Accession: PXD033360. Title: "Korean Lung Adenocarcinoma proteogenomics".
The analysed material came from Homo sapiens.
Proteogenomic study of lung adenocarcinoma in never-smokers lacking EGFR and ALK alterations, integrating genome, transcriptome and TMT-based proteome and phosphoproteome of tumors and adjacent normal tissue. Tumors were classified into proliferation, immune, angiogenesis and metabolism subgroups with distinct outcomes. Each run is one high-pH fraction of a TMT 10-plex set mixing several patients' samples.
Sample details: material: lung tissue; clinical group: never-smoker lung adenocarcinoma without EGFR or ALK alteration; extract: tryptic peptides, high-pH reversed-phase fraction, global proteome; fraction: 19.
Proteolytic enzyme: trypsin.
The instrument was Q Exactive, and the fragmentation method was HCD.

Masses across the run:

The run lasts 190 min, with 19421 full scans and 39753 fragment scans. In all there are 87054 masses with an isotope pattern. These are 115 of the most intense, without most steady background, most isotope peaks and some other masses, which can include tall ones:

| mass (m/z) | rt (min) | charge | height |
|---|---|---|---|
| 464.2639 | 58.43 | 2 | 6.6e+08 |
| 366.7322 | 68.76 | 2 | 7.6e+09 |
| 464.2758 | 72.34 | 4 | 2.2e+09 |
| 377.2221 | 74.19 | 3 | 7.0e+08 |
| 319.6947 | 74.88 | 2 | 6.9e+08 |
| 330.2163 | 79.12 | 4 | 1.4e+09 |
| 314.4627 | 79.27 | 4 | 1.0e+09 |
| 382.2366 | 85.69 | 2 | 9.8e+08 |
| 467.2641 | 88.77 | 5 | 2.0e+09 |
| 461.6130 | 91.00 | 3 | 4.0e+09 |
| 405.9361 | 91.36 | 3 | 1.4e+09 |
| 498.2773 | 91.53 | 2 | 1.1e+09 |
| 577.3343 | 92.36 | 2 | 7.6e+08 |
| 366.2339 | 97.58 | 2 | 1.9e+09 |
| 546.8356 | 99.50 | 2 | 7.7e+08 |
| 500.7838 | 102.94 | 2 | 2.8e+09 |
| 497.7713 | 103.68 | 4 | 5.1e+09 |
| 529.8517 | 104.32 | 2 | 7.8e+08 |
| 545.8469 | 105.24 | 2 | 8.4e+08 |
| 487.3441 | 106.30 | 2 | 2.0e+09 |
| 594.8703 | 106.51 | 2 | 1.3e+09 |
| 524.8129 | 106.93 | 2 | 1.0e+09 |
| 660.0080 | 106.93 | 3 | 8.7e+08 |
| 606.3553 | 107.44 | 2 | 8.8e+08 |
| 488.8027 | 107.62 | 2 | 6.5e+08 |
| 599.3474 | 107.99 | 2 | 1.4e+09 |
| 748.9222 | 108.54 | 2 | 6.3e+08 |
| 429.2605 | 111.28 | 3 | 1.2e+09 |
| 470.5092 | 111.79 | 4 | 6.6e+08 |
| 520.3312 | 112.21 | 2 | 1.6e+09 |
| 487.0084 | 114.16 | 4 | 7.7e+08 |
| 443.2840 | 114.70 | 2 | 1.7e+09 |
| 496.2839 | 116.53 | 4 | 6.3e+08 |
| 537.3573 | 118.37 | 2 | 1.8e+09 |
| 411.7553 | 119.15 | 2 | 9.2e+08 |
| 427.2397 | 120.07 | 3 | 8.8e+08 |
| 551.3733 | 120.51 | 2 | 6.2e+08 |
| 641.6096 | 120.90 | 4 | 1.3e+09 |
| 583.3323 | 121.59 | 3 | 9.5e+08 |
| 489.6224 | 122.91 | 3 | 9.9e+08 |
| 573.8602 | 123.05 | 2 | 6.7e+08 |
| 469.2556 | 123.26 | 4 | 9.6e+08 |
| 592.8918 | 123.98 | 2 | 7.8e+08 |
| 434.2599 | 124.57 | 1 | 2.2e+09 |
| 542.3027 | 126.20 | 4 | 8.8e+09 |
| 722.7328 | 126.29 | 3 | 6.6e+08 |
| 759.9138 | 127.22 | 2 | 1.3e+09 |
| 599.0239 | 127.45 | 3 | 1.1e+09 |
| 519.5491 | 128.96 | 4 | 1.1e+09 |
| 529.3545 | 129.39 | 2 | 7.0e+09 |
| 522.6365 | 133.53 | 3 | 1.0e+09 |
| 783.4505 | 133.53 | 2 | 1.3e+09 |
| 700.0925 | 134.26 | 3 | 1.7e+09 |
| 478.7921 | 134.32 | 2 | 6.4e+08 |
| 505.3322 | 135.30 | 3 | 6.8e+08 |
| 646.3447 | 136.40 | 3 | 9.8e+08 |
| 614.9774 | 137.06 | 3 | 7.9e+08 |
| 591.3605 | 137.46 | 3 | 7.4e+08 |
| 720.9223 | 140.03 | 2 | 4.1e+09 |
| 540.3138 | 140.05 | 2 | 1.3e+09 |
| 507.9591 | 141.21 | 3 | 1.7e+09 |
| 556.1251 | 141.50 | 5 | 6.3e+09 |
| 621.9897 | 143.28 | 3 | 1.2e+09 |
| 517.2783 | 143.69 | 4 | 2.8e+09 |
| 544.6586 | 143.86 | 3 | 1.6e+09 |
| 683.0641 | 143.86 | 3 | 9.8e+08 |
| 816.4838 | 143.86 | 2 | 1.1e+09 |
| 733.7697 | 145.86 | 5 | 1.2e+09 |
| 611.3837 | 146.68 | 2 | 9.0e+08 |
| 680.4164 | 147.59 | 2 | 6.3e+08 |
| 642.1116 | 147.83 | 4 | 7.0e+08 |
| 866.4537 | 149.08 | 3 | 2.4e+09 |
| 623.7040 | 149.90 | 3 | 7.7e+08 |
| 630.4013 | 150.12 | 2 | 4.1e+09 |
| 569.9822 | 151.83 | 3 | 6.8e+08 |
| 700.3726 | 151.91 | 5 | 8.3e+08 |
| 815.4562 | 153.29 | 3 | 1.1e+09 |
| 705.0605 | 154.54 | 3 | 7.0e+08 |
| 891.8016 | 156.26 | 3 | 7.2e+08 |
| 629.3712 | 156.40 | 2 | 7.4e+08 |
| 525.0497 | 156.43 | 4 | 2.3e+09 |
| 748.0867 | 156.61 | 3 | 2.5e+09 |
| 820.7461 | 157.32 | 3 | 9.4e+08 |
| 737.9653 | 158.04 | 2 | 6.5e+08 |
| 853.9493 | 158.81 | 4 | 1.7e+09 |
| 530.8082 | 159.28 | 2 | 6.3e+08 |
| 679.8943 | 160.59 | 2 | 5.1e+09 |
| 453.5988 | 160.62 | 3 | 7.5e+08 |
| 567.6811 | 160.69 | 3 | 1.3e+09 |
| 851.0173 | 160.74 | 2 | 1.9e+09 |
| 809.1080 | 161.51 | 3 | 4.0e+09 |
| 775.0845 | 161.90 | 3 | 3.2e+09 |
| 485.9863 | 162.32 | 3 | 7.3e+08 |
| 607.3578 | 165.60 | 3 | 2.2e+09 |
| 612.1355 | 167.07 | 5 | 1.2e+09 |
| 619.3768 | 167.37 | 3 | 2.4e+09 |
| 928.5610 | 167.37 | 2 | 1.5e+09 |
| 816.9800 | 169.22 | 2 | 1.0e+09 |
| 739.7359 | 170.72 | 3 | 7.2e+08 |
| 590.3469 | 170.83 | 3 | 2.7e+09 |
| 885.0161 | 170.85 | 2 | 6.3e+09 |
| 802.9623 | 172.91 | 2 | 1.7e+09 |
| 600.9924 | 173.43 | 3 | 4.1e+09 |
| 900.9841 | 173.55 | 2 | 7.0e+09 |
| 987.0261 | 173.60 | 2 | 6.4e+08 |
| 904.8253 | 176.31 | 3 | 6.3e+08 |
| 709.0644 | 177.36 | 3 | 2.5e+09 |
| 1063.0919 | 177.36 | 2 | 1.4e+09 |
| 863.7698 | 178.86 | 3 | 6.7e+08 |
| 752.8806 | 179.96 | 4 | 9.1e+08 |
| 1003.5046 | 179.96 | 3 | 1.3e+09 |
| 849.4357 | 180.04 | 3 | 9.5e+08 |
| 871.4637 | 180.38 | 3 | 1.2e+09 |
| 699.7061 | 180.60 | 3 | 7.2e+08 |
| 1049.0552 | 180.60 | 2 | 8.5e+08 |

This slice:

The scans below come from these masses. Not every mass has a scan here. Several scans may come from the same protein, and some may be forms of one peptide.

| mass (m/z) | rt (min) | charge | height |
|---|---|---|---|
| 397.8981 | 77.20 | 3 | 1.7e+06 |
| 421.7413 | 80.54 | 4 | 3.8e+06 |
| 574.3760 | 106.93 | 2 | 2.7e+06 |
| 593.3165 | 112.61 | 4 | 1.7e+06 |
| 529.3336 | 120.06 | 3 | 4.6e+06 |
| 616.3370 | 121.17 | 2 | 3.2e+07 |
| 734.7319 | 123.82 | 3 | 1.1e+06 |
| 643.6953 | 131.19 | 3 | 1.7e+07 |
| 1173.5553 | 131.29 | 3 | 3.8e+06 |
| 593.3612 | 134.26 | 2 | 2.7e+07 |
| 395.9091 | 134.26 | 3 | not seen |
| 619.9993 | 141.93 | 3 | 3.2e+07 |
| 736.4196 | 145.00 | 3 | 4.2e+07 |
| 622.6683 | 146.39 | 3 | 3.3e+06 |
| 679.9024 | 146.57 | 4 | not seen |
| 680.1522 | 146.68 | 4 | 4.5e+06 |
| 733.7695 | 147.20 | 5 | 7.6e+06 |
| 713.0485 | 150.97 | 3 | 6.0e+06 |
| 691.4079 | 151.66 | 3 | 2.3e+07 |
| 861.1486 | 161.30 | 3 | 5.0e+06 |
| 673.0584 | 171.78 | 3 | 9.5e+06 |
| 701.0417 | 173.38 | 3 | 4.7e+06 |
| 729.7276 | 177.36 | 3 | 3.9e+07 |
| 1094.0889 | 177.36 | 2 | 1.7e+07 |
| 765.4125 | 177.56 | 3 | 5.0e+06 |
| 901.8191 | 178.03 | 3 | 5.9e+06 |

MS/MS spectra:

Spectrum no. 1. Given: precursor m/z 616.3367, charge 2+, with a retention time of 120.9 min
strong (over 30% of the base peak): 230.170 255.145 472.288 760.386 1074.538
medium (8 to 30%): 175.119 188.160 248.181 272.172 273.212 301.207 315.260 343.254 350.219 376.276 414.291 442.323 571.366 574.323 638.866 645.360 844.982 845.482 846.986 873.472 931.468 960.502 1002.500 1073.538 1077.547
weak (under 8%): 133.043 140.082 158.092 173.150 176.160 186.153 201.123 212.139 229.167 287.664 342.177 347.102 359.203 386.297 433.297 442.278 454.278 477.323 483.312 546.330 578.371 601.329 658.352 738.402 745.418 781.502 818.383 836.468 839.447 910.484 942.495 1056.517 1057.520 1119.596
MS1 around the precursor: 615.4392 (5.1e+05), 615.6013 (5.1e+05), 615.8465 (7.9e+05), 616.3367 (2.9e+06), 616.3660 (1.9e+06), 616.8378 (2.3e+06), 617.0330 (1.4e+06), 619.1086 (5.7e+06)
Identified fragments: [(230.170, "whole tag"), (760.386, "b5"), (472.288, "y4"), (255.145, "y2-NH3"), (301.207, "b1"), (175.119, "y1"), (414.291, "b2"), (272.172, "y2"), (273.212, "a1"), (960.502, "b7"), (574.323, "b3"), (931.468, "y8"), (873.472, "b6"), (645.360, "b4"), (818.383, "y7"), (454.278, "y4-H2O"), (158.092, "y1-NH3"), (347.102, "int(C[Carbamidomethyl]AD)"), (342.177, "y3-NH3"), (546.330, "a3"), (359.203, "y3"), (386.297, "a2"), (658.352, "y6"), (133.043, "C(cam) immonium"), (201.123, "int(LS)"), (942.495, "b7-H2O")]
Top hit: [TMT6plex]-ALC[Carbamidomethyl]ADLSPR, probability 0.99
Protein: Xaa-Pro aminopeptidase 1 (XPNPEP1, Q9NQW7)

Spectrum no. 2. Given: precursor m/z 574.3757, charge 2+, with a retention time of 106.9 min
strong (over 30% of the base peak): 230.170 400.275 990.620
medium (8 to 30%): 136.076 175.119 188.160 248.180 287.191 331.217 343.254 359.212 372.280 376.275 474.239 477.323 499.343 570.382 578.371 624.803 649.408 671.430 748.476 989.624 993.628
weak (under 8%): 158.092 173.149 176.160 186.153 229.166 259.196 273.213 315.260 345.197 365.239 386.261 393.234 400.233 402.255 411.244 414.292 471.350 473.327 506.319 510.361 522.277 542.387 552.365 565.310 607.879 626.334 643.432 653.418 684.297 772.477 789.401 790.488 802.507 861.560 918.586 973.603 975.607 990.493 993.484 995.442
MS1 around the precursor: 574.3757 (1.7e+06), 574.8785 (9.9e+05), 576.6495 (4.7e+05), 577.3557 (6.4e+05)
Identified fragments: [(230.170, "whole tag"), (400.275, "b2"), (376.275, "y1"), (287.191, "b1"), (499.343, "b3"), (372.280, "a2"), (649.408, "y4"), (570.382, "b4"), (578.371, "y3"), (748.476, "y5"), (477.323, "y2"), (671.430, "b5"), (552.365, "b4-H2O"), (471.350, "a3"), (259.196, "a1"), (542.387, "a4"), (861.560, "y6"), (772.477, "b6"), (653.418, "b5-H2O"), (643.432, "a5")]
Top hit: [TMT6plex]-GIVATTK[TMT6plex], probability 0.99
Protein: Breast cancer anti-estrogen resistance protein 1 (BCAR1, P56945)

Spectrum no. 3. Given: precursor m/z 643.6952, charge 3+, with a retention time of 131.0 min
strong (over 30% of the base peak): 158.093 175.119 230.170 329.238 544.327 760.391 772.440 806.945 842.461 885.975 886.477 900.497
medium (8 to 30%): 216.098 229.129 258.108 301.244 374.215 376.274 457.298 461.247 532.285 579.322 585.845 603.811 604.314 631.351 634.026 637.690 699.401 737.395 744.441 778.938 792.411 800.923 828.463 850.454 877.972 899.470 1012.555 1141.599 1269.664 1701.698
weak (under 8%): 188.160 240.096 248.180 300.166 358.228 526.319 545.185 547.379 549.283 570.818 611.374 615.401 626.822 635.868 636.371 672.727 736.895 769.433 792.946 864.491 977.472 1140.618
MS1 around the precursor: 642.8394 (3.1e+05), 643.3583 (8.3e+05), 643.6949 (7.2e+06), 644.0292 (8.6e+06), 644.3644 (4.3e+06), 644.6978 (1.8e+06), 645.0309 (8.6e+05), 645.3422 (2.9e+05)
Identified fragments: [(175.119, "y1"), (230.170, "whole tag"), (772.440, "b5"), (760.391, "y8"), (806.945, "b13++"), (842.461, "b14++"), (900.497, "b6"), (544.327, "b3"), (158.093, "y1-NH3"), (329.238, "b1"), (532.285, "y6"), (899.470, "y9-NH3"), (301.244, "a1"), (800.923, "y15++"), (457.298, "b2"), (631.351, "y7"), (579.322, "y11++"), (792.411, "y15-NH3++"), (229.129, "y2-NH3"), (637.690, "prec-H2O+++"), (461.247, "y5"), (374.215, "y4"), (1269.664, "y12-NH3"), (737.395, "y14++ isotope"), (1012.555, "y10-NH3"), (216.098, "int(QS)"), (744.441, "a5"), (699.401, "b10++"), (258.108, "int(EQ)"), (769.433, "b12-H2O++"), (1140.618, "y11-NH3"), (736.895, "y14++"), (526.319, "b3-H2O"), (300.166, "y3-NH3"), (240.096, "int(EQ-H2O)")]
Top hit: [TMT6plex]-VQSVEQIREVASGAAR, probability 0.99
Protein: C-terminal-binding protein 1 (CTBP1, Q13363) (or a close relative)

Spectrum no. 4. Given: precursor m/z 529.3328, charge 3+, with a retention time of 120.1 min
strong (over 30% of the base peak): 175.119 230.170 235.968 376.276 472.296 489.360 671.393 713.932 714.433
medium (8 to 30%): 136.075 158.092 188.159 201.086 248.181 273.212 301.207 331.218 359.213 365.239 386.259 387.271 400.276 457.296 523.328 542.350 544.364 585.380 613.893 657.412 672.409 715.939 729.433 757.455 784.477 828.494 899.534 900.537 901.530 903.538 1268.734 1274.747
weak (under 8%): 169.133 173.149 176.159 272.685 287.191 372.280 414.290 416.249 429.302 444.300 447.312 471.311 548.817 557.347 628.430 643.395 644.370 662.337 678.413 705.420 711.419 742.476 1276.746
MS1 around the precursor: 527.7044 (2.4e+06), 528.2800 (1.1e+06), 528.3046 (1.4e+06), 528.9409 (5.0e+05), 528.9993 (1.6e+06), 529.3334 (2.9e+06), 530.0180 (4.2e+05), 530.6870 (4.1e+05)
Identified fragments: [(230.170, "whole tag"), (376.276, "y1"), (472.296, "b2"), (489.360, "y2"), (359.213, "b1"), (672.409, "b4"), (729.433, "b5"), (457.296, "y6++"), (585.380, "b3"), (613.893, "y9++"), (523.328, "prec-NH3+++"), (331.218, "a1"), (711.419, "b5-H2O"), (444.300, "a2"), (548.817, "b8++"), (742.476, "y4-NH3"), (557.347, "y8++"), (628.430, "y3-NH3")]
Top hit: [TMT6plex]-ELLSGPNRLK[TMT6plex] with an M+1 precursor, probability 0.99
Protein: Phosphoglucomutase-1 (PGM1, P36871)

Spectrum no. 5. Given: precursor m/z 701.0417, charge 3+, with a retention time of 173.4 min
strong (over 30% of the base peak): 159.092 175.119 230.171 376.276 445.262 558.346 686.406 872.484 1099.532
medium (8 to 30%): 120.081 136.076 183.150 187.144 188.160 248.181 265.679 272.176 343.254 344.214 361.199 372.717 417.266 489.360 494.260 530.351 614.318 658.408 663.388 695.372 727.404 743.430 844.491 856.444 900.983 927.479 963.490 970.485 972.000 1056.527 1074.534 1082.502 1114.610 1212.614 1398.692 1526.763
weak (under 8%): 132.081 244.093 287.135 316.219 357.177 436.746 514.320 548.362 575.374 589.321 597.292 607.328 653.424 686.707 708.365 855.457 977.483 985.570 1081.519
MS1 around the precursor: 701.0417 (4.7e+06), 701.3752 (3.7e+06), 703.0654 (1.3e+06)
Identified fragments: [(686.406, "b4"), (159.092, "W immonium"), (230.171, "whole tag"), (445.262, "b2"), (558.346, "b3"), (175.119, "y1"), (1099.532, "y8-NH3"), (872.484, "b5"), (344.214, "b1"), (970.485, "y7-NH3"), (361.199, "y2"), (372.717, "y5++"), (727.404, "y5-NH3"), (1398.692, "y10-NH3"), (614.318, "y4-NH3"), (494.260, "y7++"), (658.408, "a4"), (856.444, "y6-NH3"), (844.491, "a5"), (530.351, "a3"), (1212.614, "y9-NH3"), (417.266, "a2"), (1114.610, "b7"), (695.372, "prec-NH3+++"), (1526.763, "y11-NH3"), (244.093, "int(EN)"), (708.365, "y10++"), (985.570, "b6"), (855.457, "b5-NH3"), (316.219, "a1"), (357.177, "int(LEN)")]
Top hit: [TMT6plex]-NTIQWLENELNRWR, probability 0.99
Protein: Kinesin-1 heavy chain (KIF5B, P33176)

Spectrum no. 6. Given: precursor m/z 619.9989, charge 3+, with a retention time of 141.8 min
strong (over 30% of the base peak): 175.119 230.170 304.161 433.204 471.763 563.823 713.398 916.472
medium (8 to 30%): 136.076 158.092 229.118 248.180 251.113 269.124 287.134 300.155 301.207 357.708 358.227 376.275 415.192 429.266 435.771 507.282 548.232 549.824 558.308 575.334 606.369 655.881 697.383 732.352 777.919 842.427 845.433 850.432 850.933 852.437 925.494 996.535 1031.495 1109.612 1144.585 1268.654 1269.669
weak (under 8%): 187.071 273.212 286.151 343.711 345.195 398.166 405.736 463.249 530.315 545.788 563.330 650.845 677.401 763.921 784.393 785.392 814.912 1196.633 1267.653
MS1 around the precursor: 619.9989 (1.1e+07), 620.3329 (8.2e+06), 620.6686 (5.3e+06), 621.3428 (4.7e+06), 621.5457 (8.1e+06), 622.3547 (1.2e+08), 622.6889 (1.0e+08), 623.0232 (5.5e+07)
Identified fragments: [(471.763, "b7++"), (713.398, "b12++"), (304.161, "y2"), (175.119, "y1"), (433.204, "y3"), (916.472, "y8"), (230.170, "whole tag"), (563.823, "b9++"), (507.282, "b8++"), (732.352, "y6"), (429.266, "b3"), (697.383, "b5-NH3"), (558.308, "b4"), (357.708, "b5++"), (925.494, "b7-NH3"), (1031.495, "y9"), (777.919, "b13++"), (655.881, "b11++"), (845.433, "y7"), (158.092, "y1-NH3"), (996.535, "b8-NH3"), (1144.585, "y10"), (301.207, "b1"), (300.155, "int(LDA)"), (358.227, "b2"), (548.232, "y4"), (287.134, "y2-NH3"), (1109.612, "b9-NH3"), (415.192, "y3-H2O"), (229.118, "int(LD)"), (530.315, "a4"), (273.212, "a1"), (463.249, "b7-NH3++"), (187.071, "int(DA)"), (405.736, "b6-NH3++"), (286.151, "y2-H2O"), (650.845, "y11++")]
Top hit: [TMT6plex]-AGAERLDALLADEER, probability 0.99
Protein: Tumor necrosis factor receptor type 1-associated DEATH domain protein (TRADD, Q15628)

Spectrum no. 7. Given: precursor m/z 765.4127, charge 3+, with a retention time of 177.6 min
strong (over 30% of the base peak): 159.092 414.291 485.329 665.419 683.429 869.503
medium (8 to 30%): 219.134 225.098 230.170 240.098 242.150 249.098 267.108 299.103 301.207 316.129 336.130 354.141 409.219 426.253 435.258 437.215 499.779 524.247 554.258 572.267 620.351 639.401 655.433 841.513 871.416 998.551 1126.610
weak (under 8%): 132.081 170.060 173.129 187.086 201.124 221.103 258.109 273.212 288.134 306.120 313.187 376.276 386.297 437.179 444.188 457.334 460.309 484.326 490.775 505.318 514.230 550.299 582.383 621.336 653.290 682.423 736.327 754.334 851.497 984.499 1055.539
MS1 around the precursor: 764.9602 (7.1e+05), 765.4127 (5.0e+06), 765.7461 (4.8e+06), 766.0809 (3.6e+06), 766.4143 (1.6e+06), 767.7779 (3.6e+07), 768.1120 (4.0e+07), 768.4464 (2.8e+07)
Identified fragments: [(485.329, "b3"), (683.429, "b5"), (159.092, "W immonium"), (665.419, "b5-H2O"), (414.291, "b2"), (869.503, "b6"), (998.551, "b7"), (230.170, "whole tag"), (572.267, "y5"), (240.098, "int(EQ-H2O)"), (301.207, "b1"), (1126.610, "b8"), (267.108, "int(EH)"), (219.134, "y2"), (225.098, "int(HS)"), (316.129, "int(WE)"), (354.141, "int(EHS)"), (871.416, "y8"), (841.513, "a6"), (655.433, "a5"), (554.258, "y5-H2O"), (336.130, "int(EHS-H2O)"), (249.098, "int(EH-H2O)"), (437.215, "int(GLEH)"), (242.150, "int(QL)"), (582.383, "b4"), (851.497, "b6-H2O"), (457.334, "a3"), (258.109, "int(EQ)"), (201.124, "y2-H2O"), (273.212, "a1"), (386.297, "a2"), (1055.539, "y10"), (313.187, "int(QLA)"), (444.188, "int(WEQ)"), (984.499, "y9"), (288.134, "int(TW)"), (514.230, "int(PTWE)")]
Top hit: [TMT6plex]-ALAPTWEQLALGLEHSETV, probability 0.99
Protein: Thioredoxin domain-containing protein 5 (TXNDC5, Q8NBS9)

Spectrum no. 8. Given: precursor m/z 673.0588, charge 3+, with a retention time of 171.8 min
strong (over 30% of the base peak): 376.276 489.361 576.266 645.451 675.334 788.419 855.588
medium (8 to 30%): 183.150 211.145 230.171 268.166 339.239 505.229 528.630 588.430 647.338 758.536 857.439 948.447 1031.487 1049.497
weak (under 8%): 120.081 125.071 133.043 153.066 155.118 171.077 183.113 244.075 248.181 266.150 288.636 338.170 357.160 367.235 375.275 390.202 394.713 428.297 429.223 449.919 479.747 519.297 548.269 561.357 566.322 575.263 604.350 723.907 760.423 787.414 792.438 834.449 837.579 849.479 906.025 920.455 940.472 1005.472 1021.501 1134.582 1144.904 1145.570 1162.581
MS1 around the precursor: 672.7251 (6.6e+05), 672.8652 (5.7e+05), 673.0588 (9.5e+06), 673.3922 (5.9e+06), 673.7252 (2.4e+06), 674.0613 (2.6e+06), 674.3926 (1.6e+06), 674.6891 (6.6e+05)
Identified fragments: [(675.334, "b4"), (855.588, "y6"), (376.276, "y1"), (576.266, "b3"), (645.451, "y4"), (489.361, "y2"), (788.419, "b5"), (505.229, "b2"), (183.150, "int(LP-CO)"), (1031.487, "b7-H2O"), (230.171, "whole tag"), (268.166, "int(PLG)"), (758.536, "y5"), (588.430, "y3"), (948.447, "b6"), (211.145, "int(LP)"), (1049.497, "b7"), (647.338, "a4"), (367.235, "int(PLGV)"), (920.455, "a6"), (390.202, "b1"), (1162.581, "b8"), (133.043, "C(cam) immonium"), (428.297, "y6++"), (760.423, "a5"), (548.269, "a3"), (1021.501, "a7"), (1134.582, "a8")]
Top hit: [TMT6plex]-C[Carbamidomethyl]DAVLC[Carbamidomethyl]TLPLGVLK[TMT6plex], probability 0.99
Protein: Lysine-specific histone demethylase 1A (KDM1A, O60341)

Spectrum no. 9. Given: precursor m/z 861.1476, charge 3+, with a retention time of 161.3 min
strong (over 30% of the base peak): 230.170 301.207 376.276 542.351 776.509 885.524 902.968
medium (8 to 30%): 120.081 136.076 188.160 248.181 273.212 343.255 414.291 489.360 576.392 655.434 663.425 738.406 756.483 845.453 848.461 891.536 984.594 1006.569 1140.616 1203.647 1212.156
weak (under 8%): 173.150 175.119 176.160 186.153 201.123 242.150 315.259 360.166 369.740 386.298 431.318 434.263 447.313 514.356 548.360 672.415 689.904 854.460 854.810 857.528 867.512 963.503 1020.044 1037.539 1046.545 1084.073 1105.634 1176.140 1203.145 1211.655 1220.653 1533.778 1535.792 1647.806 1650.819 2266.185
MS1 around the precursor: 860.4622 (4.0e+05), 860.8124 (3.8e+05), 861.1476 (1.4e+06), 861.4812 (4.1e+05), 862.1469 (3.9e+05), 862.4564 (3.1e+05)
Identified fragments: [(230.170, "whole tag"), (376.276, "y1"), (301.207, "b1"), (776.509, "y5"), (542.351, "b3"), (885.524, "b6"), (902.968, "b14++"), (414.291, "b2"), (845.453, "b13++"), (891.536, "y6"), (273.212, "a1"), (663.425, "y4"), (984.594, "b7"), (655.434, "b4"), (576.392, "y3"), (136.076, "Y immonium"), (756.483, "b5"), (738.406, "b11++"), (489.360, "y2"), (848.461, "y13++"), (1140.616, "y18++"), (1006.569, "y7"), (1220.653, "y9"), (242.150, "int(LQ)"), (386.298, "a2"), (963.503, "y15++"), (514.356, "a3"), (1046.545, "b17++"), (854.810, "prec-H2O+++"), (1105.634, "y8"), (1084.073, "y17++"), (1037.539, "b17-H2O++"), (867.512, "b6-H2O"), (1020.044, "y16++"), (201.123, "int(LS)"), (857.528, "a6")]
Top hit: [TMT6plex]-ALQLTEVYGRDVDDLSSIK[TMT6plex] with an M+1 precursor, probability 0.99
Protein: Zinc finger FYVE domain-containing protein 26 (ZFYVE26, Q68DK2)

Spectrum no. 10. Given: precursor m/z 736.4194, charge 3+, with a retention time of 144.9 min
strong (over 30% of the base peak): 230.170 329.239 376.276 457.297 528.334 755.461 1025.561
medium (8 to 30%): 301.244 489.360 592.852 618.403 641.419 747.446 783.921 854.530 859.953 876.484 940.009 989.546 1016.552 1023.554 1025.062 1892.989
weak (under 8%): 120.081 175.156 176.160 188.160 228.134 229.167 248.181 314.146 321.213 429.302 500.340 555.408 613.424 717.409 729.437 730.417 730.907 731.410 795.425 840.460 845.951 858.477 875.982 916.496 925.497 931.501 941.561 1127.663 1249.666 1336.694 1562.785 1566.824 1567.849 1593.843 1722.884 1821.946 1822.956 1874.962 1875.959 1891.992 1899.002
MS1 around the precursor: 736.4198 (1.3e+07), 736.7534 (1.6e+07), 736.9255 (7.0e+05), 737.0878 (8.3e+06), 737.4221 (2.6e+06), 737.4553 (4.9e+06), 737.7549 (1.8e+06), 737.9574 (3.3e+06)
Identified fragments: [(230.170, "whole tag"), (376.276, "y1"), (457.297, "b2"), (528.334, "b3"), (329.239, "b1"), (755.461, "b5"), (301.244, "a1"), (489.360, "y2"), (641.419, "b4"), (940.009, "y14++"), (876.484, "y5"), (747.446, "y4"), (618.403, "y3"), (1023.554, "y6"), (854.530, "b6"), (592.852, "b9++"), (859.953, "b13++"), (783.921, "y11++"), (731.410, "b11++ isotope"), (840.460, "y12++"), (931.501, "y14-NH3++"), (795.425, "b12++"), (875.982, "y13++"), (730.907, "b11++"), (500.340, "a3"), (120.081, "F immonium"), (228.134, "int(IN)"), (730.417, "prec-H2O+++"), (429.302, "a2"), (1249.666, "y8-NH3"), (1336.694, "y9-NH3"), (916.496, "b14++"), (941.561, "b7"), (1566.824, "y11"), (858.477, "y5-H2O"), (613.424, "a4"), (729.437, "y4-H2O")]
Top hit: [TMT6plex]-VQAINVSSRFEEEIK[TMT6plex], probability 0.99
Protein: EF-hand domain-containing protein D2 (EFHD2, Q96C19)

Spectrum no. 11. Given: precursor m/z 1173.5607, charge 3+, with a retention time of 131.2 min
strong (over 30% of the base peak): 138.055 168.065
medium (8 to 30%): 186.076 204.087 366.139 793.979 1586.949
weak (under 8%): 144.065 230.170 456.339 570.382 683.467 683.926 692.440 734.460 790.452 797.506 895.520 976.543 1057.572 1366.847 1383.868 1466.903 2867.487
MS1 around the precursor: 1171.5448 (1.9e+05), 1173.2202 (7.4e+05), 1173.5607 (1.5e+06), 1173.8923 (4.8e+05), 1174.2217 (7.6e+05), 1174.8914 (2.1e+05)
Identified fragments: [(138.055, "HexNAc fragment oxonium"), (168.065, "HexNAc-2H2O oxonium"), (204.087, "HexNAc oxonium"), (366.139, "HexHexNAc oxonium"), (186.076, "HexNAc-H2O oxonium"), (1586.949, "Y1"), (793.979, "Y1++"), (1383.868, "Y0"), (797.506, "b5"), (144.065, "HexNAc fragment oxonium"), (230.170, "whole tag"), (570.382, "b3"), (895.520, "Y2++"), (1057.572, "Y4++"), (692.440, "Y0++"), (456.339, "b2"), (683.467, "b4"), (976.543, "Y3++")]
Top hit: [TMT6plex]-LLNINPNK[TMT6plex] plus an N-glycan near 2134 Da; its composition is open, taking the precursor as the M+1 isotope peak, probability 0.90
Protein: Lysosome-associated membrane glycoprotein 1 (LAMP1, P11279)

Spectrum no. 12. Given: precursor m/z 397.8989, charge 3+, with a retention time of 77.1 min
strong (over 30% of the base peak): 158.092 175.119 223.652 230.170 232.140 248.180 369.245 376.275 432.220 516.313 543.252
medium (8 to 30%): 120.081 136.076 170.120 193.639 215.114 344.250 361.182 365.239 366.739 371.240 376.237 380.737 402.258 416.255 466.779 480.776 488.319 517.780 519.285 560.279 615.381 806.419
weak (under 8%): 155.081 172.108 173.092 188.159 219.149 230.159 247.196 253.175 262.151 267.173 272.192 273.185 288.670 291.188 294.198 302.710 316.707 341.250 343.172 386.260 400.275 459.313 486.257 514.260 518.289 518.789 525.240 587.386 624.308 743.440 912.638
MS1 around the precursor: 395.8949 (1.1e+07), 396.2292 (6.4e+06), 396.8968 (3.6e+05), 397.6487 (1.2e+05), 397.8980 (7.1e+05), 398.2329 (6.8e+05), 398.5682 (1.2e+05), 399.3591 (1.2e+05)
Identified fragments: [(230.170, "whole tag"), (516.313, "b2-NH3"), (232.140, "y2"), (175.119, "y1"), (432.220, "y4"), (543.252, "y5-NH3"), (158.092, "y1-NH3"), (193.639, "b1++"), (120.081, "F immonium"), (615.381, "b3-NH3"), (560.279, "y5"), (380.737, "b4++"), (806.419, "y7"), (215.114, "y2-NH3"), (361.182, "y3"), (480.776, "b6++"), (416.255, "b5++"), (343.172, "y3-H2O"), (316.707, "b3++"), (267.173, "b2++"), (743.440, "b4-NH3")]
Top hit: [TMT6plex]-RFVQAEGR, probability 0.99
Protein: Tumor necrosis factor receptor type 1-associated DEATH domain protein (TRADD, Q15628)

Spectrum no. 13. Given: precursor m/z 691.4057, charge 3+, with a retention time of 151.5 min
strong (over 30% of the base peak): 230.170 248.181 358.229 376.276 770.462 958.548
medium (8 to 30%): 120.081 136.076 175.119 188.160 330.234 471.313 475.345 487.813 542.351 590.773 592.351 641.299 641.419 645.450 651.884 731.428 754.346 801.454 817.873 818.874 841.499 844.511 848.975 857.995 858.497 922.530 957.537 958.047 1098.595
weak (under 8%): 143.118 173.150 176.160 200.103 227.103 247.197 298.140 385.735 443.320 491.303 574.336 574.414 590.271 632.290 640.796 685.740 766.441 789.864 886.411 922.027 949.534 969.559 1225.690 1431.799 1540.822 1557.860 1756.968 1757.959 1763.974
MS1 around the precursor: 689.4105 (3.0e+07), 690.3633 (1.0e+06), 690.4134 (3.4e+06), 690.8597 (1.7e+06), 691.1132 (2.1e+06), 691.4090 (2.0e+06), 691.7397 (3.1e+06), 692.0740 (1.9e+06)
Identified fragments: [(230.170, "whole tag"), (376.276, "y1"), (358.229, "b1"), (770.462, "b5"), (542.351, "b3"), (592.351, "y3"), (641.419, "b4"), (858.497, "y13++ isotope"), (471.313, "b2"), (330.234, "a1"), (857.995, "y13++"), (801.454, "y12++"), (1098.595, "b8"), (841.499, "b6"), (848.975, "b13++"), (651.884, "y9++"), (731.428, "y4-NH3"), (487.813, "y6++"), (844.511, "y5-NH3"), (443.320, "a2"), (491.303, "y2"), (1431.799, "y10"), (969.559, "b7"), (200.103, "int(AQ)"), (685.740, "prec-NH3+++"), (574.336, "y3-H2O")]
Top hit: [TMT6plex]-QIAVEAQEILRTDK[TMT6plex], probability 0.99
Protein: Flotillin-2 (FLOT2, Q14254)

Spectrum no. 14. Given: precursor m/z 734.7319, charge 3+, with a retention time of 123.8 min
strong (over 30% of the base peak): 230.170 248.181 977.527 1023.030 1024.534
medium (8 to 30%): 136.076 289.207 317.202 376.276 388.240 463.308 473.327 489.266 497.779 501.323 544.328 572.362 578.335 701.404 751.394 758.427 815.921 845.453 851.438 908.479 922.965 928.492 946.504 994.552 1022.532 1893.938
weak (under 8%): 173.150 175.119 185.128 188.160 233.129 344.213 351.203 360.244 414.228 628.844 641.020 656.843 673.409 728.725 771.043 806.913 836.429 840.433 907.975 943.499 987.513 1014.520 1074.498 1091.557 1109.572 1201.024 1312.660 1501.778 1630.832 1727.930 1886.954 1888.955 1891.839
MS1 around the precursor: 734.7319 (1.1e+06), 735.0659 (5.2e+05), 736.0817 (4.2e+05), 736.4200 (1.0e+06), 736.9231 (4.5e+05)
Identified fragments: [(230.170, "whole tag"), (977.527, "y6-NH3"), (388.240, "b2"), (136.076, "Y immonium"), (501.323, "b3"), (317.202, "b1"), (463.308, "y2"), (572.362, "b4"), (376.276, "y1"), (701.404, "b5"), (994.552, "y6"), (928.492, "b8-H2O"), (751.394, "y11++"), (289.207, "a1"), (489.266, "y6-NH3++"), (497.779, "y6++"), (758.427, "b6"), (851.438, "y13++"), (578.335, "y3"), (946.504, "b8"), (473.327, "a3"), (845.453, "b7"), (815.921, "y12++"), (907.975, "y14++"), (1501.778, "y11"), (943.499, "y15++"), (1109.572, "b9"), (1091.557, "b9-H2O"), (360.244, "a2"), (728.725, "prec-H2O+++"), (673.409, "a5"), (1630.832, "y12"), (806.913, "y12-H2O++"), (628.844, "y8++"), (185.128, "int(AL)")]
Top hit: [TMT6plex]-SALAEGSTYVPYRDSK[TMT6plex], probability 0.99
Protein: Kinesin-1 heavy chain (KIF5B, P33176)

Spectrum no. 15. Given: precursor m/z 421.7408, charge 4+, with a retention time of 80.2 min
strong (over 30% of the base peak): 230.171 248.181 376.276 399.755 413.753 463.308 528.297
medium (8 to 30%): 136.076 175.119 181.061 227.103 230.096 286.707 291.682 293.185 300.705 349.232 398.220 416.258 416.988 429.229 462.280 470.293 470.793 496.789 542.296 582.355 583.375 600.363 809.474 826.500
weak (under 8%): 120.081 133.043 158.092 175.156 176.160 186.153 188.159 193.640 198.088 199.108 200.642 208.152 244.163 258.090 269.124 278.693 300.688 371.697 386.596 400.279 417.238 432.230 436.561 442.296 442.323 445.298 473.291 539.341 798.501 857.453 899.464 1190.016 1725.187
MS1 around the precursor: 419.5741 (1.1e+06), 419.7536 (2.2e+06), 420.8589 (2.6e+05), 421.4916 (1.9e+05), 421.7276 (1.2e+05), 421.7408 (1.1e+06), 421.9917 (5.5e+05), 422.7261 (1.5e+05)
Identified fragments: [(463.308, "y2"), (230.171, "whole tag"), (413.753, "b5++"), (376.276, "y1"), (462.280, "b6++"), (542.296, "b7++"), (583.375, "b3-NH3"), (300.705, "b3++"), (600.363, "y3"), (826.500, "b5"), (470.293, "b2-NH3"), (416.988, "prec-H2O++++"), (349.232, "b4++"), (429.229, "y5++"), (582.355, "y3-H2O"), (291.682, "y3-H2O++"), (230.096, "int(PC[Carbamidomethyl]-CO)"), (809.474, "b5-NH3"), (227.103, "int(PE)"), (798.501, "a5"), (417.238, "prec-NH3++++"), (445.298, "y2-H2O"), (244.163, "b2++"), (300.688, "y3++"), (199.108, "int(PE-CO)"), (258.090, "int(PC[Carbamidomethyl])"), (436.561, "b9+++"), (193.640, "b1++"), (857.453, "y5"), (371.697, "y4-H2O++"), (133.043, "C(cam) immonium")]
Top hit: [TMT6plex]-RTLPEPC[Carbamidomethyl]HSK[TMT6plex] with an M+1 precursor, probability 0.99
Protein: Plasma kallikrein (KLKB1, P03952)

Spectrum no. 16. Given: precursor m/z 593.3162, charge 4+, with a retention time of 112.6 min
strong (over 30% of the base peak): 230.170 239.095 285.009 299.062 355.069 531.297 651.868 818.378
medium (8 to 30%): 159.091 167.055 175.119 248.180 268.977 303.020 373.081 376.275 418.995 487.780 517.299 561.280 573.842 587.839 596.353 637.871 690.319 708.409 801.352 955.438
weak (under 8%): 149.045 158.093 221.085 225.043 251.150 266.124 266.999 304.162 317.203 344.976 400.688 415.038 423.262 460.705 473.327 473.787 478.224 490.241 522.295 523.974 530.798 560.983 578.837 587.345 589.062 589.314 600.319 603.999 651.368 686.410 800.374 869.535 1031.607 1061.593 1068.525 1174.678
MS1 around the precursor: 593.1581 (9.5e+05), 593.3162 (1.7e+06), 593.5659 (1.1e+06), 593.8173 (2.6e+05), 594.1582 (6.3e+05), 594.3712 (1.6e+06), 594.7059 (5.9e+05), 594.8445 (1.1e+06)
Identified fragments: [(651.868, "b7++"), (531.297, "b5++"), (230.170, "whole tag"), (818.378, "y6"), (587.839, "b6++"), (175.119, "y1"), (690.319, "y5"), (487.780, "b4++"), (561.280, "y4"), (708.409, "b8++"), (955.438, "y7"), (801.352, "y6-NH3"), (159.091, "W immonium"), (490.241, "y3"), (1068.525, "y8"), (560.983, "b10+++"), (478.224, "y7++"), (522.295, "b5-H2O++"), (423.262, "b3++"), (578.837, "b6-H2O++"), (266.124, "int(HQ)"), (589.314, "prec-NH3++++ isotope"), (158.093, "y1-NH3"), (589.062, "prec-NH3++++"), (304.162, "y2"), (800.374, "y6-H2O"), (1174.678, "b6"), (603.999, "b11+++"), (251.150, "int(LH)"), (400.688, "y6-H2O++"), (1061.593, "b5")]
Top hit: [TMT6plex]-EK[TMT6plex]EESIQLHQEAWER, probability 0.99
Protein: Regulator of nonsense transcripts 2 (UPF2, Q9HAU5)

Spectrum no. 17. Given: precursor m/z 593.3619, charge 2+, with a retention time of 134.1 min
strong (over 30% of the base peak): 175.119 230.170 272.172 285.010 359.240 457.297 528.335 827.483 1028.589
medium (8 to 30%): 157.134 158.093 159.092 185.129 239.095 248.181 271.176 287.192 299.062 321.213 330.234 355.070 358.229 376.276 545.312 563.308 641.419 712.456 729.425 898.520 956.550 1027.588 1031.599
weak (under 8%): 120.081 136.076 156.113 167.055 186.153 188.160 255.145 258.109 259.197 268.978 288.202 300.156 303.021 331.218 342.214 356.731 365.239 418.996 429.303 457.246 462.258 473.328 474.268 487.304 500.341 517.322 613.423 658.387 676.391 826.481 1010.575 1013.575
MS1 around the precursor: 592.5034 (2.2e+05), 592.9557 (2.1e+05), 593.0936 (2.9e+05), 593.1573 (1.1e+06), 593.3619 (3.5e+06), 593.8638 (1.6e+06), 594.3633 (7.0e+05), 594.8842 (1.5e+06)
Identified fragments: [(359.240, "y3"), (528.335, "b4"), (827.483, "b7"), (175.119, "y1"), (230.170, "whole tag"), (457.297, "b3"), (641.419, "b5"), (358.229, "b2"), (898.520, "b8"), (330.234, "a2"), (287.192, "b1"), (158.093, "y1-NH3"), (271.176, "y2-NH3"), (712.456, "b6"), (729.425, "y7"), (185.129, "int(AI)"), (157.134, "int(AI-CO)"), (429.303, "a3"), (342.214, "y3-NH3"), (658.387, "y6"), (300.156, "int(IAD)"), (613.423, "a5"), (288.202, "y2"), (258.109, "int(ADA)"), (500.341, "a4"), (474.268, "y4"), (259.197, "a1")]
Top hit: [TMT6plex]-GAVAIADAIR, probability 0.99
Protein: Ran GTPase-activating protein 1 (RANGAP1, P46060)

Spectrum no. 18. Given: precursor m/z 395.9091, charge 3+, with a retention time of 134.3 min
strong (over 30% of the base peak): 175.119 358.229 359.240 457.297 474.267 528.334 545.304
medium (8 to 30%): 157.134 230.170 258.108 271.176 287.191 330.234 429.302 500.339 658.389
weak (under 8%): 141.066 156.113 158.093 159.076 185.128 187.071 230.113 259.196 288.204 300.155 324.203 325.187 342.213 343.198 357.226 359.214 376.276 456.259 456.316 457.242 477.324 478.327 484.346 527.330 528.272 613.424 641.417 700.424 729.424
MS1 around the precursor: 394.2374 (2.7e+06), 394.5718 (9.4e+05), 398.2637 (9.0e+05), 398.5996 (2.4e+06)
The same neutral mass as scan 17, at another charge and at about the same time. Recurring here: scan 17's b4, b5, y1, y2, y3, y4, y6 and y7.
Identified fragments: [(457.297, "b3"), (528.334, "b4"), (358.229, "b2"), (359.240, "y3"), (545.304, "y5"), (175.119, "y1"), (474.267, "y4"), (429.302, "a3"), (330.234, "a2"), (157.134, "int(AI-CO)"), (500.339, "a4"), (258.108, "int(ADA)"), (658.389, "y6"), (271.176, "y2-NH3"), (287.191, "b1"), (230.170, "whole tag"), (187.071, "int(AD)"), (641.417, "b5"), (288.204, "y2"), (158.093, "y1-NH3"), (159.076, "int(AD-CO)"), (342.213, "y3-NH3"), (185.128, "int(AI)"), (457.242, "y4-NH3"), (613.424, "a5"), (300.155, "int(IAD)"), (259.196, "a1"), (528.272, "y5-NH3"), (456.259, "y4-H2O"), (729.424, "y7")]
Top hit: [TMT6plex]-GAVAIADAIR, probability 0.99
Protein: Ran GTPase-activating protein 1 (RANGAP1, P46060)

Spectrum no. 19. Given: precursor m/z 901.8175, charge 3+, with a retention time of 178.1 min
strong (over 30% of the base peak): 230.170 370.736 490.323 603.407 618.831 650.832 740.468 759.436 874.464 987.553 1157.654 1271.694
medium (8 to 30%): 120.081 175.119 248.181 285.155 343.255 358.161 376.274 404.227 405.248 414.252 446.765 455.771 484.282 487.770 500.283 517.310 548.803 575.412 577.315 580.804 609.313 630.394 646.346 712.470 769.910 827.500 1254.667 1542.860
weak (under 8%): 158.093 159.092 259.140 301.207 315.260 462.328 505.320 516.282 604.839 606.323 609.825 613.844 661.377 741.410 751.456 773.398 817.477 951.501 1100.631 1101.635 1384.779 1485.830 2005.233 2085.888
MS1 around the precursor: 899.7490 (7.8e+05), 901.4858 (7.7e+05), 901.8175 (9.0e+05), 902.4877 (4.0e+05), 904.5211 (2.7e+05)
Identified fragments: [(603.407, "b3"), (490.323, "b2"), (1271.694, "y11"), (230.170, "whole tag"), (759.436, "y6"), (874.464, "y7"), (650.832, "b10-H2O++"), (1157.654, "y10"), (987.553, "y8"), (370.736, "b4++"), (740.468, "b4"), (630.394, "y5"), (500.283, "y4-NH3"), (343.255, "b1"), (405.248, "b5-H2O++"), (414.252, "b5++"), (580.804, "b8++"), (175.119, "y1"), (609.313, "b9++"), (712.470, "a4"), (575.412, "a3"), (487.770, "b6++"), (827.500, "b5"), (1254.667, "y11-NH3"), (285.155, "int(ING)"), (517.310, "y4"), (120.081, "F immonium"), (358.161, "int(LDE)"), (1542.860, "y14"), (404.227, "y3"), (1384.779, "y12"), (516.282, "b7++"), (462.328, "a2"), (1101.635, "y9 isotope"), (315.260, "a1"), (773.398, "b12++"), (158.093, "y1-NH3"), (1100.631, "y9"), (259.140, "y2-NH3"), (1485.830, "y13")]
Top hit: [TMT6plex]-LFIHSM[Oxidation]GEGTINGLLDELLQTR with an M+1 precursor, probability 0.99
Protein: Caspase recruitment domain-containing protein 16 (CARD16, Q5EG05)

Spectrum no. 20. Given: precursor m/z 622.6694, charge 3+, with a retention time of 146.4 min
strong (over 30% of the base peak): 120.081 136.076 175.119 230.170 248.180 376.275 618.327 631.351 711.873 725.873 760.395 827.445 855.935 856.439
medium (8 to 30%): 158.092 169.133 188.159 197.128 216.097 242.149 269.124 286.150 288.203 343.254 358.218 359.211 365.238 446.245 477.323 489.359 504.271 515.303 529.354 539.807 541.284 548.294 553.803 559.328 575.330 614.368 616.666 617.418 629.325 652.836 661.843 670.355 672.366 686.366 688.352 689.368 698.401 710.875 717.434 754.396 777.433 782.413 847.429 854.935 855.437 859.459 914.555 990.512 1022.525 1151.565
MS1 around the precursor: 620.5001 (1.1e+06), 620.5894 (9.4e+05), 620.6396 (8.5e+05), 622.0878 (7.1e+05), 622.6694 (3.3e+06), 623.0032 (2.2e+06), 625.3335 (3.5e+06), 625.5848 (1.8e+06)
Identified fragments: [(230.170, "whole tag"), (175.119, "y1"), (136.076, "Y immonium"), (760.395, "y6"), (725.873, "b10++"), (827.445, "b5-NH3"), (618.327, "b8++"), (631.351, "y5"), (158.092, "y1-NH3"), (446.245, "b2"), (661.843, "b9++"), (559.328, "b3"), (859.459, "y7"), (698.401, "b4-NH3"), (1151.565, "y9"), (754.396, "y12++"), (990.512, "b6-NH3"), (359.211, "b1"), (553.803, "b7++"), (358.218, "b4++"), (1022.525, "y8"), (216.097, "int(SQ)"), (286.150, "y2-NH3"), (782.413, "b11++"), (504.271, "b6++"), (242.149, "int(QL)"), (710.875, "y11++"), (652.836, "b9-H2O++"), (616.666, "prec-H2O+++")]
Top hit: [TMT6plex]-ESLREYVESQLQR, probability 0.99
Protein: Thioredoxin domain-containing protein 5 (TXNDC5, Q8NBS9)

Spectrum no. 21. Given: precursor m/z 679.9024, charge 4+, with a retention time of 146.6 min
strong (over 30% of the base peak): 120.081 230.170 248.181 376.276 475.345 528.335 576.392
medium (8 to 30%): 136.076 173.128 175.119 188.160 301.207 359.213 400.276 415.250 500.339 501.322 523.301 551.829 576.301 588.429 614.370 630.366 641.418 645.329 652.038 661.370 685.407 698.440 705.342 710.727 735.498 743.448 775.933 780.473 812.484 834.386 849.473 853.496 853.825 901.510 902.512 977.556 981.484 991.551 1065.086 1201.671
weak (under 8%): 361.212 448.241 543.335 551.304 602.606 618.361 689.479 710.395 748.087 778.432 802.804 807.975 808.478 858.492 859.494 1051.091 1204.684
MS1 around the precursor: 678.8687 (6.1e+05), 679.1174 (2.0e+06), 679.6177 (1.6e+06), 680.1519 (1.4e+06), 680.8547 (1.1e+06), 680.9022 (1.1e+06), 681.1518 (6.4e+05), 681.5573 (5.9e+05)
Identified fragments: [(230.170, "whole tag"), (376.276, "y1"), (475.345, "y2"), (120.081, "F immonium"), (661.370, "b14+++"), (551.829, "b6++"), (991.551, "b14++"), (588.429, "y3"), (710.727, "b15+++ isotope"), (1065.086, "b15++"), (775.933, "b10-NH3++"), (735.498, "y4"), (359.213, "b1"), (523.301, "b10+++"), (808.478, "y12++ isotope"), (710.395, "b15+++"), (618.361, "b13+++"), (748.087, "b16+++"), (807.975, "y12++")]
Top hit: [TMT6plex]-EASEVK[TMT6plex]PPRDITAEFLVK[TMT6plex], probability 0.90
Protein: Lysine-specific histone demethylase 1A (KDM1A, O60341)

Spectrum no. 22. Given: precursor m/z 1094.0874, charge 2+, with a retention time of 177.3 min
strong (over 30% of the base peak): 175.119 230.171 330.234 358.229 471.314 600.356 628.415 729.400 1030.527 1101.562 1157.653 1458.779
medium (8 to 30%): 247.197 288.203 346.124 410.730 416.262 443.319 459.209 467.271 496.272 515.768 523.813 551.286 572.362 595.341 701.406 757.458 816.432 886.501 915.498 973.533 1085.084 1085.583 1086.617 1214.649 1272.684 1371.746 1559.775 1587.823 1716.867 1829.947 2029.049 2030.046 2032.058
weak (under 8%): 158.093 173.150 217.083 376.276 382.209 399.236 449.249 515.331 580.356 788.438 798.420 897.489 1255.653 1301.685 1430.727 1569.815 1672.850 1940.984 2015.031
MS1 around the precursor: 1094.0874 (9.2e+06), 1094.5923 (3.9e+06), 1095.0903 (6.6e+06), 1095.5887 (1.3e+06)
Identified fragments: [(358.229, "b1"), (1157.653, "y10"), (230.171, "whole tag"), (1030.527, "b7"), (600.356, "b3"), (330.234, "a1"), (175.119, "y1"), (471.314, "b2"), (729.400, "b4"), (1458.779, "y13"), (1101.562, "b8"), (628.415, "y5"), (1829.947, "y16"), (816.432, "b5"), (1587.823, "y14"), (1716.867, "y15"), (1214.649, "b9"), (1085.583, "prec-NH3++"), (1272.684, "y11"), (757.458, "y6"), (915.498, "b6"), (973.533, "y8"), (701.406, "a4"), (443.319, "a2"), (1559.775, "b12"), (1371.746, "y12"), (346.124, "int(EES)"), (572.362, "a3"), (886.501, "y7"), (288.203, "y2"), (416.262, "y3"), (1085.084, "prec-H2O++"), (1086.617, "y9"), (459.209, "int(LEES)"), (788.438, "a5"), (1672.850, "b13"), (158.093, "y1-NH3"), (798.420, "b5-H2O"), (1430.727, "b11"), (399.236, "y3-NH3"), (897.489, "b6-H2O"), (1569.815, "y14-H2O"), (1301.685, "b10"), (217.083, "int(ES)"), (515.331, "y4"), (1255.653, "y11-NH3")]
Top hit: [TMT6plex]-QLEESVDALSEELVQLR, probability 0.99
Protein: Kinesin-1 heavy chain (KIF5B, P33176)

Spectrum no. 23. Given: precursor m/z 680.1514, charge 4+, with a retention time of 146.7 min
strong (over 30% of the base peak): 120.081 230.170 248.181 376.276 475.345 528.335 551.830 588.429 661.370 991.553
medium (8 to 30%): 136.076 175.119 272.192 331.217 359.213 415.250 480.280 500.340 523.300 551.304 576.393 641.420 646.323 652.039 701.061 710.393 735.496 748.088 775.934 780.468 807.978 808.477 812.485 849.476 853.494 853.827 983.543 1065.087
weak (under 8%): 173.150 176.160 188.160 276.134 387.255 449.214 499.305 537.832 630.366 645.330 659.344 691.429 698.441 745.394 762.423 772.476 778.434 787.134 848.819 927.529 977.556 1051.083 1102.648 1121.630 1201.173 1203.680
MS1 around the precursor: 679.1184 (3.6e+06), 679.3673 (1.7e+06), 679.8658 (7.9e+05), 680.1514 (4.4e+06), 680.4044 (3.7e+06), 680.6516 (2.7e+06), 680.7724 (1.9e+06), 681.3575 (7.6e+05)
Identified fragments: [(230.170, "whole tag"), (376.276, "y1"), (475.345, "y2"), (120.081, "F immonium"), (991.553, "b14++"), (551.830, "b6++"), (661.370, "b14+++"), (588.429, "y3"), (710.393, "b15+++"), (1065.087, "b15++"), (646.323, "b4"), (735.496, "y4"), (359.213, "b1"), (775.934, "b10-NH3++"), (523.300, "b10+++"), (808.477, "y12++ isotope"), (807.978, "y12++"), (748.088, "b16+++"), (331.217, "a1"), (1102.648, "b6"), (1121.630, "b16++"), (745.394, "b5")]
Top hit: [TMT6plex]-EASEVK[TMT6plex]PPRDITAEFLVK[TMT6plex] with an M+1 precursor, probability 0.99
Protein: Lysine-specific histone demethylase 1A (KDM1A, O60341)

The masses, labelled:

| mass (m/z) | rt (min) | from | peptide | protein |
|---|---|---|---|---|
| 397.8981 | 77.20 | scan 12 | [TMT6plex]-RFVQAEGR | TRADD |
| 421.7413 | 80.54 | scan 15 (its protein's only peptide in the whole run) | [TMT6plex]-RTLPEPC[Carbamidomethyl]HSK[TMT6plex] with an M+1 precursor | KLKB1 (rests on one peptide) |
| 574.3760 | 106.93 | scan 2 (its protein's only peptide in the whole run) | [TMT6plex]-GIVATTK[TMT6plex] | BCAR1 (rests on one peptide) |
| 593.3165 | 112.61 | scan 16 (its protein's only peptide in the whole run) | [TMT6plex]-EK[TMT6plex]EESIQLHQEAWER | UPF2 (rests on one peptide) |
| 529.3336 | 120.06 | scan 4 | [TMT6plex]-ELLSGPNRLK[TMT6plex] with an M+1 precursor | PGM1 |
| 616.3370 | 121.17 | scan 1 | [TMT6plex]-ALC[Carbamidomethyl]ADLSPR | XPNPEP1 |
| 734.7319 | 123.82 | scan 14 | [TMT6plex]-SALAEGSTYVPYRDSK[TMT6plex] | KIF5B |
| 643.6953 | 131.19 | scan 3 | [TMT6plex]-VQSVEQIREVASGAAR | CTBP1 (or a close relative) |
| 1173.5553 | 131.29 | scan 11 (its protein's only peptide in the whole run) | [TMT6plex]-LLNINPNK[TMT6plex] with an N-glycan of about 2134 Da, composition not settled, taking the precursor as the M+1 isotope peak | LAMP1 (rests on one peptide) |
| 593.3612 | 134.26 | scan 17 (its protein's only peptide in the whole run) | [TMT6plex]-GAVAIADAIR | RANGAP1 (rests on one peptide) |
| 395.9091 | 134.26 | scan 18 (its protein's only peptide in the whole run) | [TMT6plex]-GAVAIADAIR | RANGAP1 (rests on one peptide) |
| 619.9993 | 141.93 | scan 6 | [TMT6plex]-AGAERLDALLADEER | TRADD |
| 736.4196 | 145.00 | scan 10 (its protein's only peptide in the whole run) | [TMT6plex]-VQAINVSSRFEEEIK[TMT6plex] | EFHD2 (rests on one peptide) |
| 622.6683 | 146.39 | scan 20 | [TMT6plex]-ESLREYVESQLQR | TXNDC5 |
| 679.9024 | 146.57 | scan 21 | [TMT6plex]-EASEVK[TMT6plex]PPRDITAEFLVK[TMT6plex] | KDM1A |
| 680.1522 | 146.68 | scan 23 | [TMT6plex]-EASEVK[TMT6plex]PPRDITAEFLVK[TMT6plex] with an M+1 precursor | KDM1A |
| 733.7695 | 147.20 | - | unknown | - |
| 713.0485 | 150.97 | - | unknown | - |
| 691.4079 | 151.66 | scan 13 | [TMT6plex]-QIAVEAQEILRTDK[TMT6plex] | FLOT2 |
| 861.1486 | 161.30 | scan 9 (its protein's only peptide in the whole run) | [TMT6plex]-ALQLTEVYGRDVDDLSSIK[TMT6plex] with an M+1 precursor | ZFYVE26 (rests on one peptide) |
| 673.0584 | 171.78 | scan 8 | [TMT6plex]-C[Carbamidomethyl]DAVLC[Carbamidomethyl]TLPLGVLK[TMT6plex] | KDM1A |
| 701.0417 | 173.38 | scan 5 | [TMT6plex]-NTIQWLENELNRWR | KIF5B |
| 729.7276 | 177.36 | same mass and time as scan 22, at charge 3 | [TMT6plex]-QLEESVDALSEELVQLR | KIF5B |
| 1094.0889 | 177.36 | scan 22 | [TMT6plex]-QLEESVDALSEELVQLR | KIF5B |
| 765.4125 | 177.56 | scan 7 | [TMT6plex]-ALAPTWEQLALGLEHSETV | TXNDC5 |
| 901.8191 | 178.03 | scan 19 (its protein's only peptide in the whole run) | [TMT6plex]-LFIHSM[Oxidation]GEGTINGLLDELLQTR with an M+1 precursor | CARD16 (rests on one peptide) |

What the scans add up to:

- Scans 5, 14 and 22: 3 peptides of Kinesin-1 heavy chain (KIF5B, P33176). These scans cover residues 266-281, 356-369 and 659-675 of its 963 residues.
- Scans 6 and 12: 2 peptides of Tumor necrosis factor receptor type 1-associated DEATH domain protein (TRADD, Q15628). These scans cover residues 120-134 and 271-278 of its 312 residues.
- Scans 7 and 20: 2 peptides of Thioredoxin domain-containing protein 5 (TXNDC5, Q8NBS9). These scans cover residues 222-240 and 284-296 of its 432 residues.
- Scans 8, 21 and 23: 2 peptides of Lysine-specific histone demethylase 1A (KDM1A, O60341). These scans cover residues 464-481 and 618-631 of its 852 residues.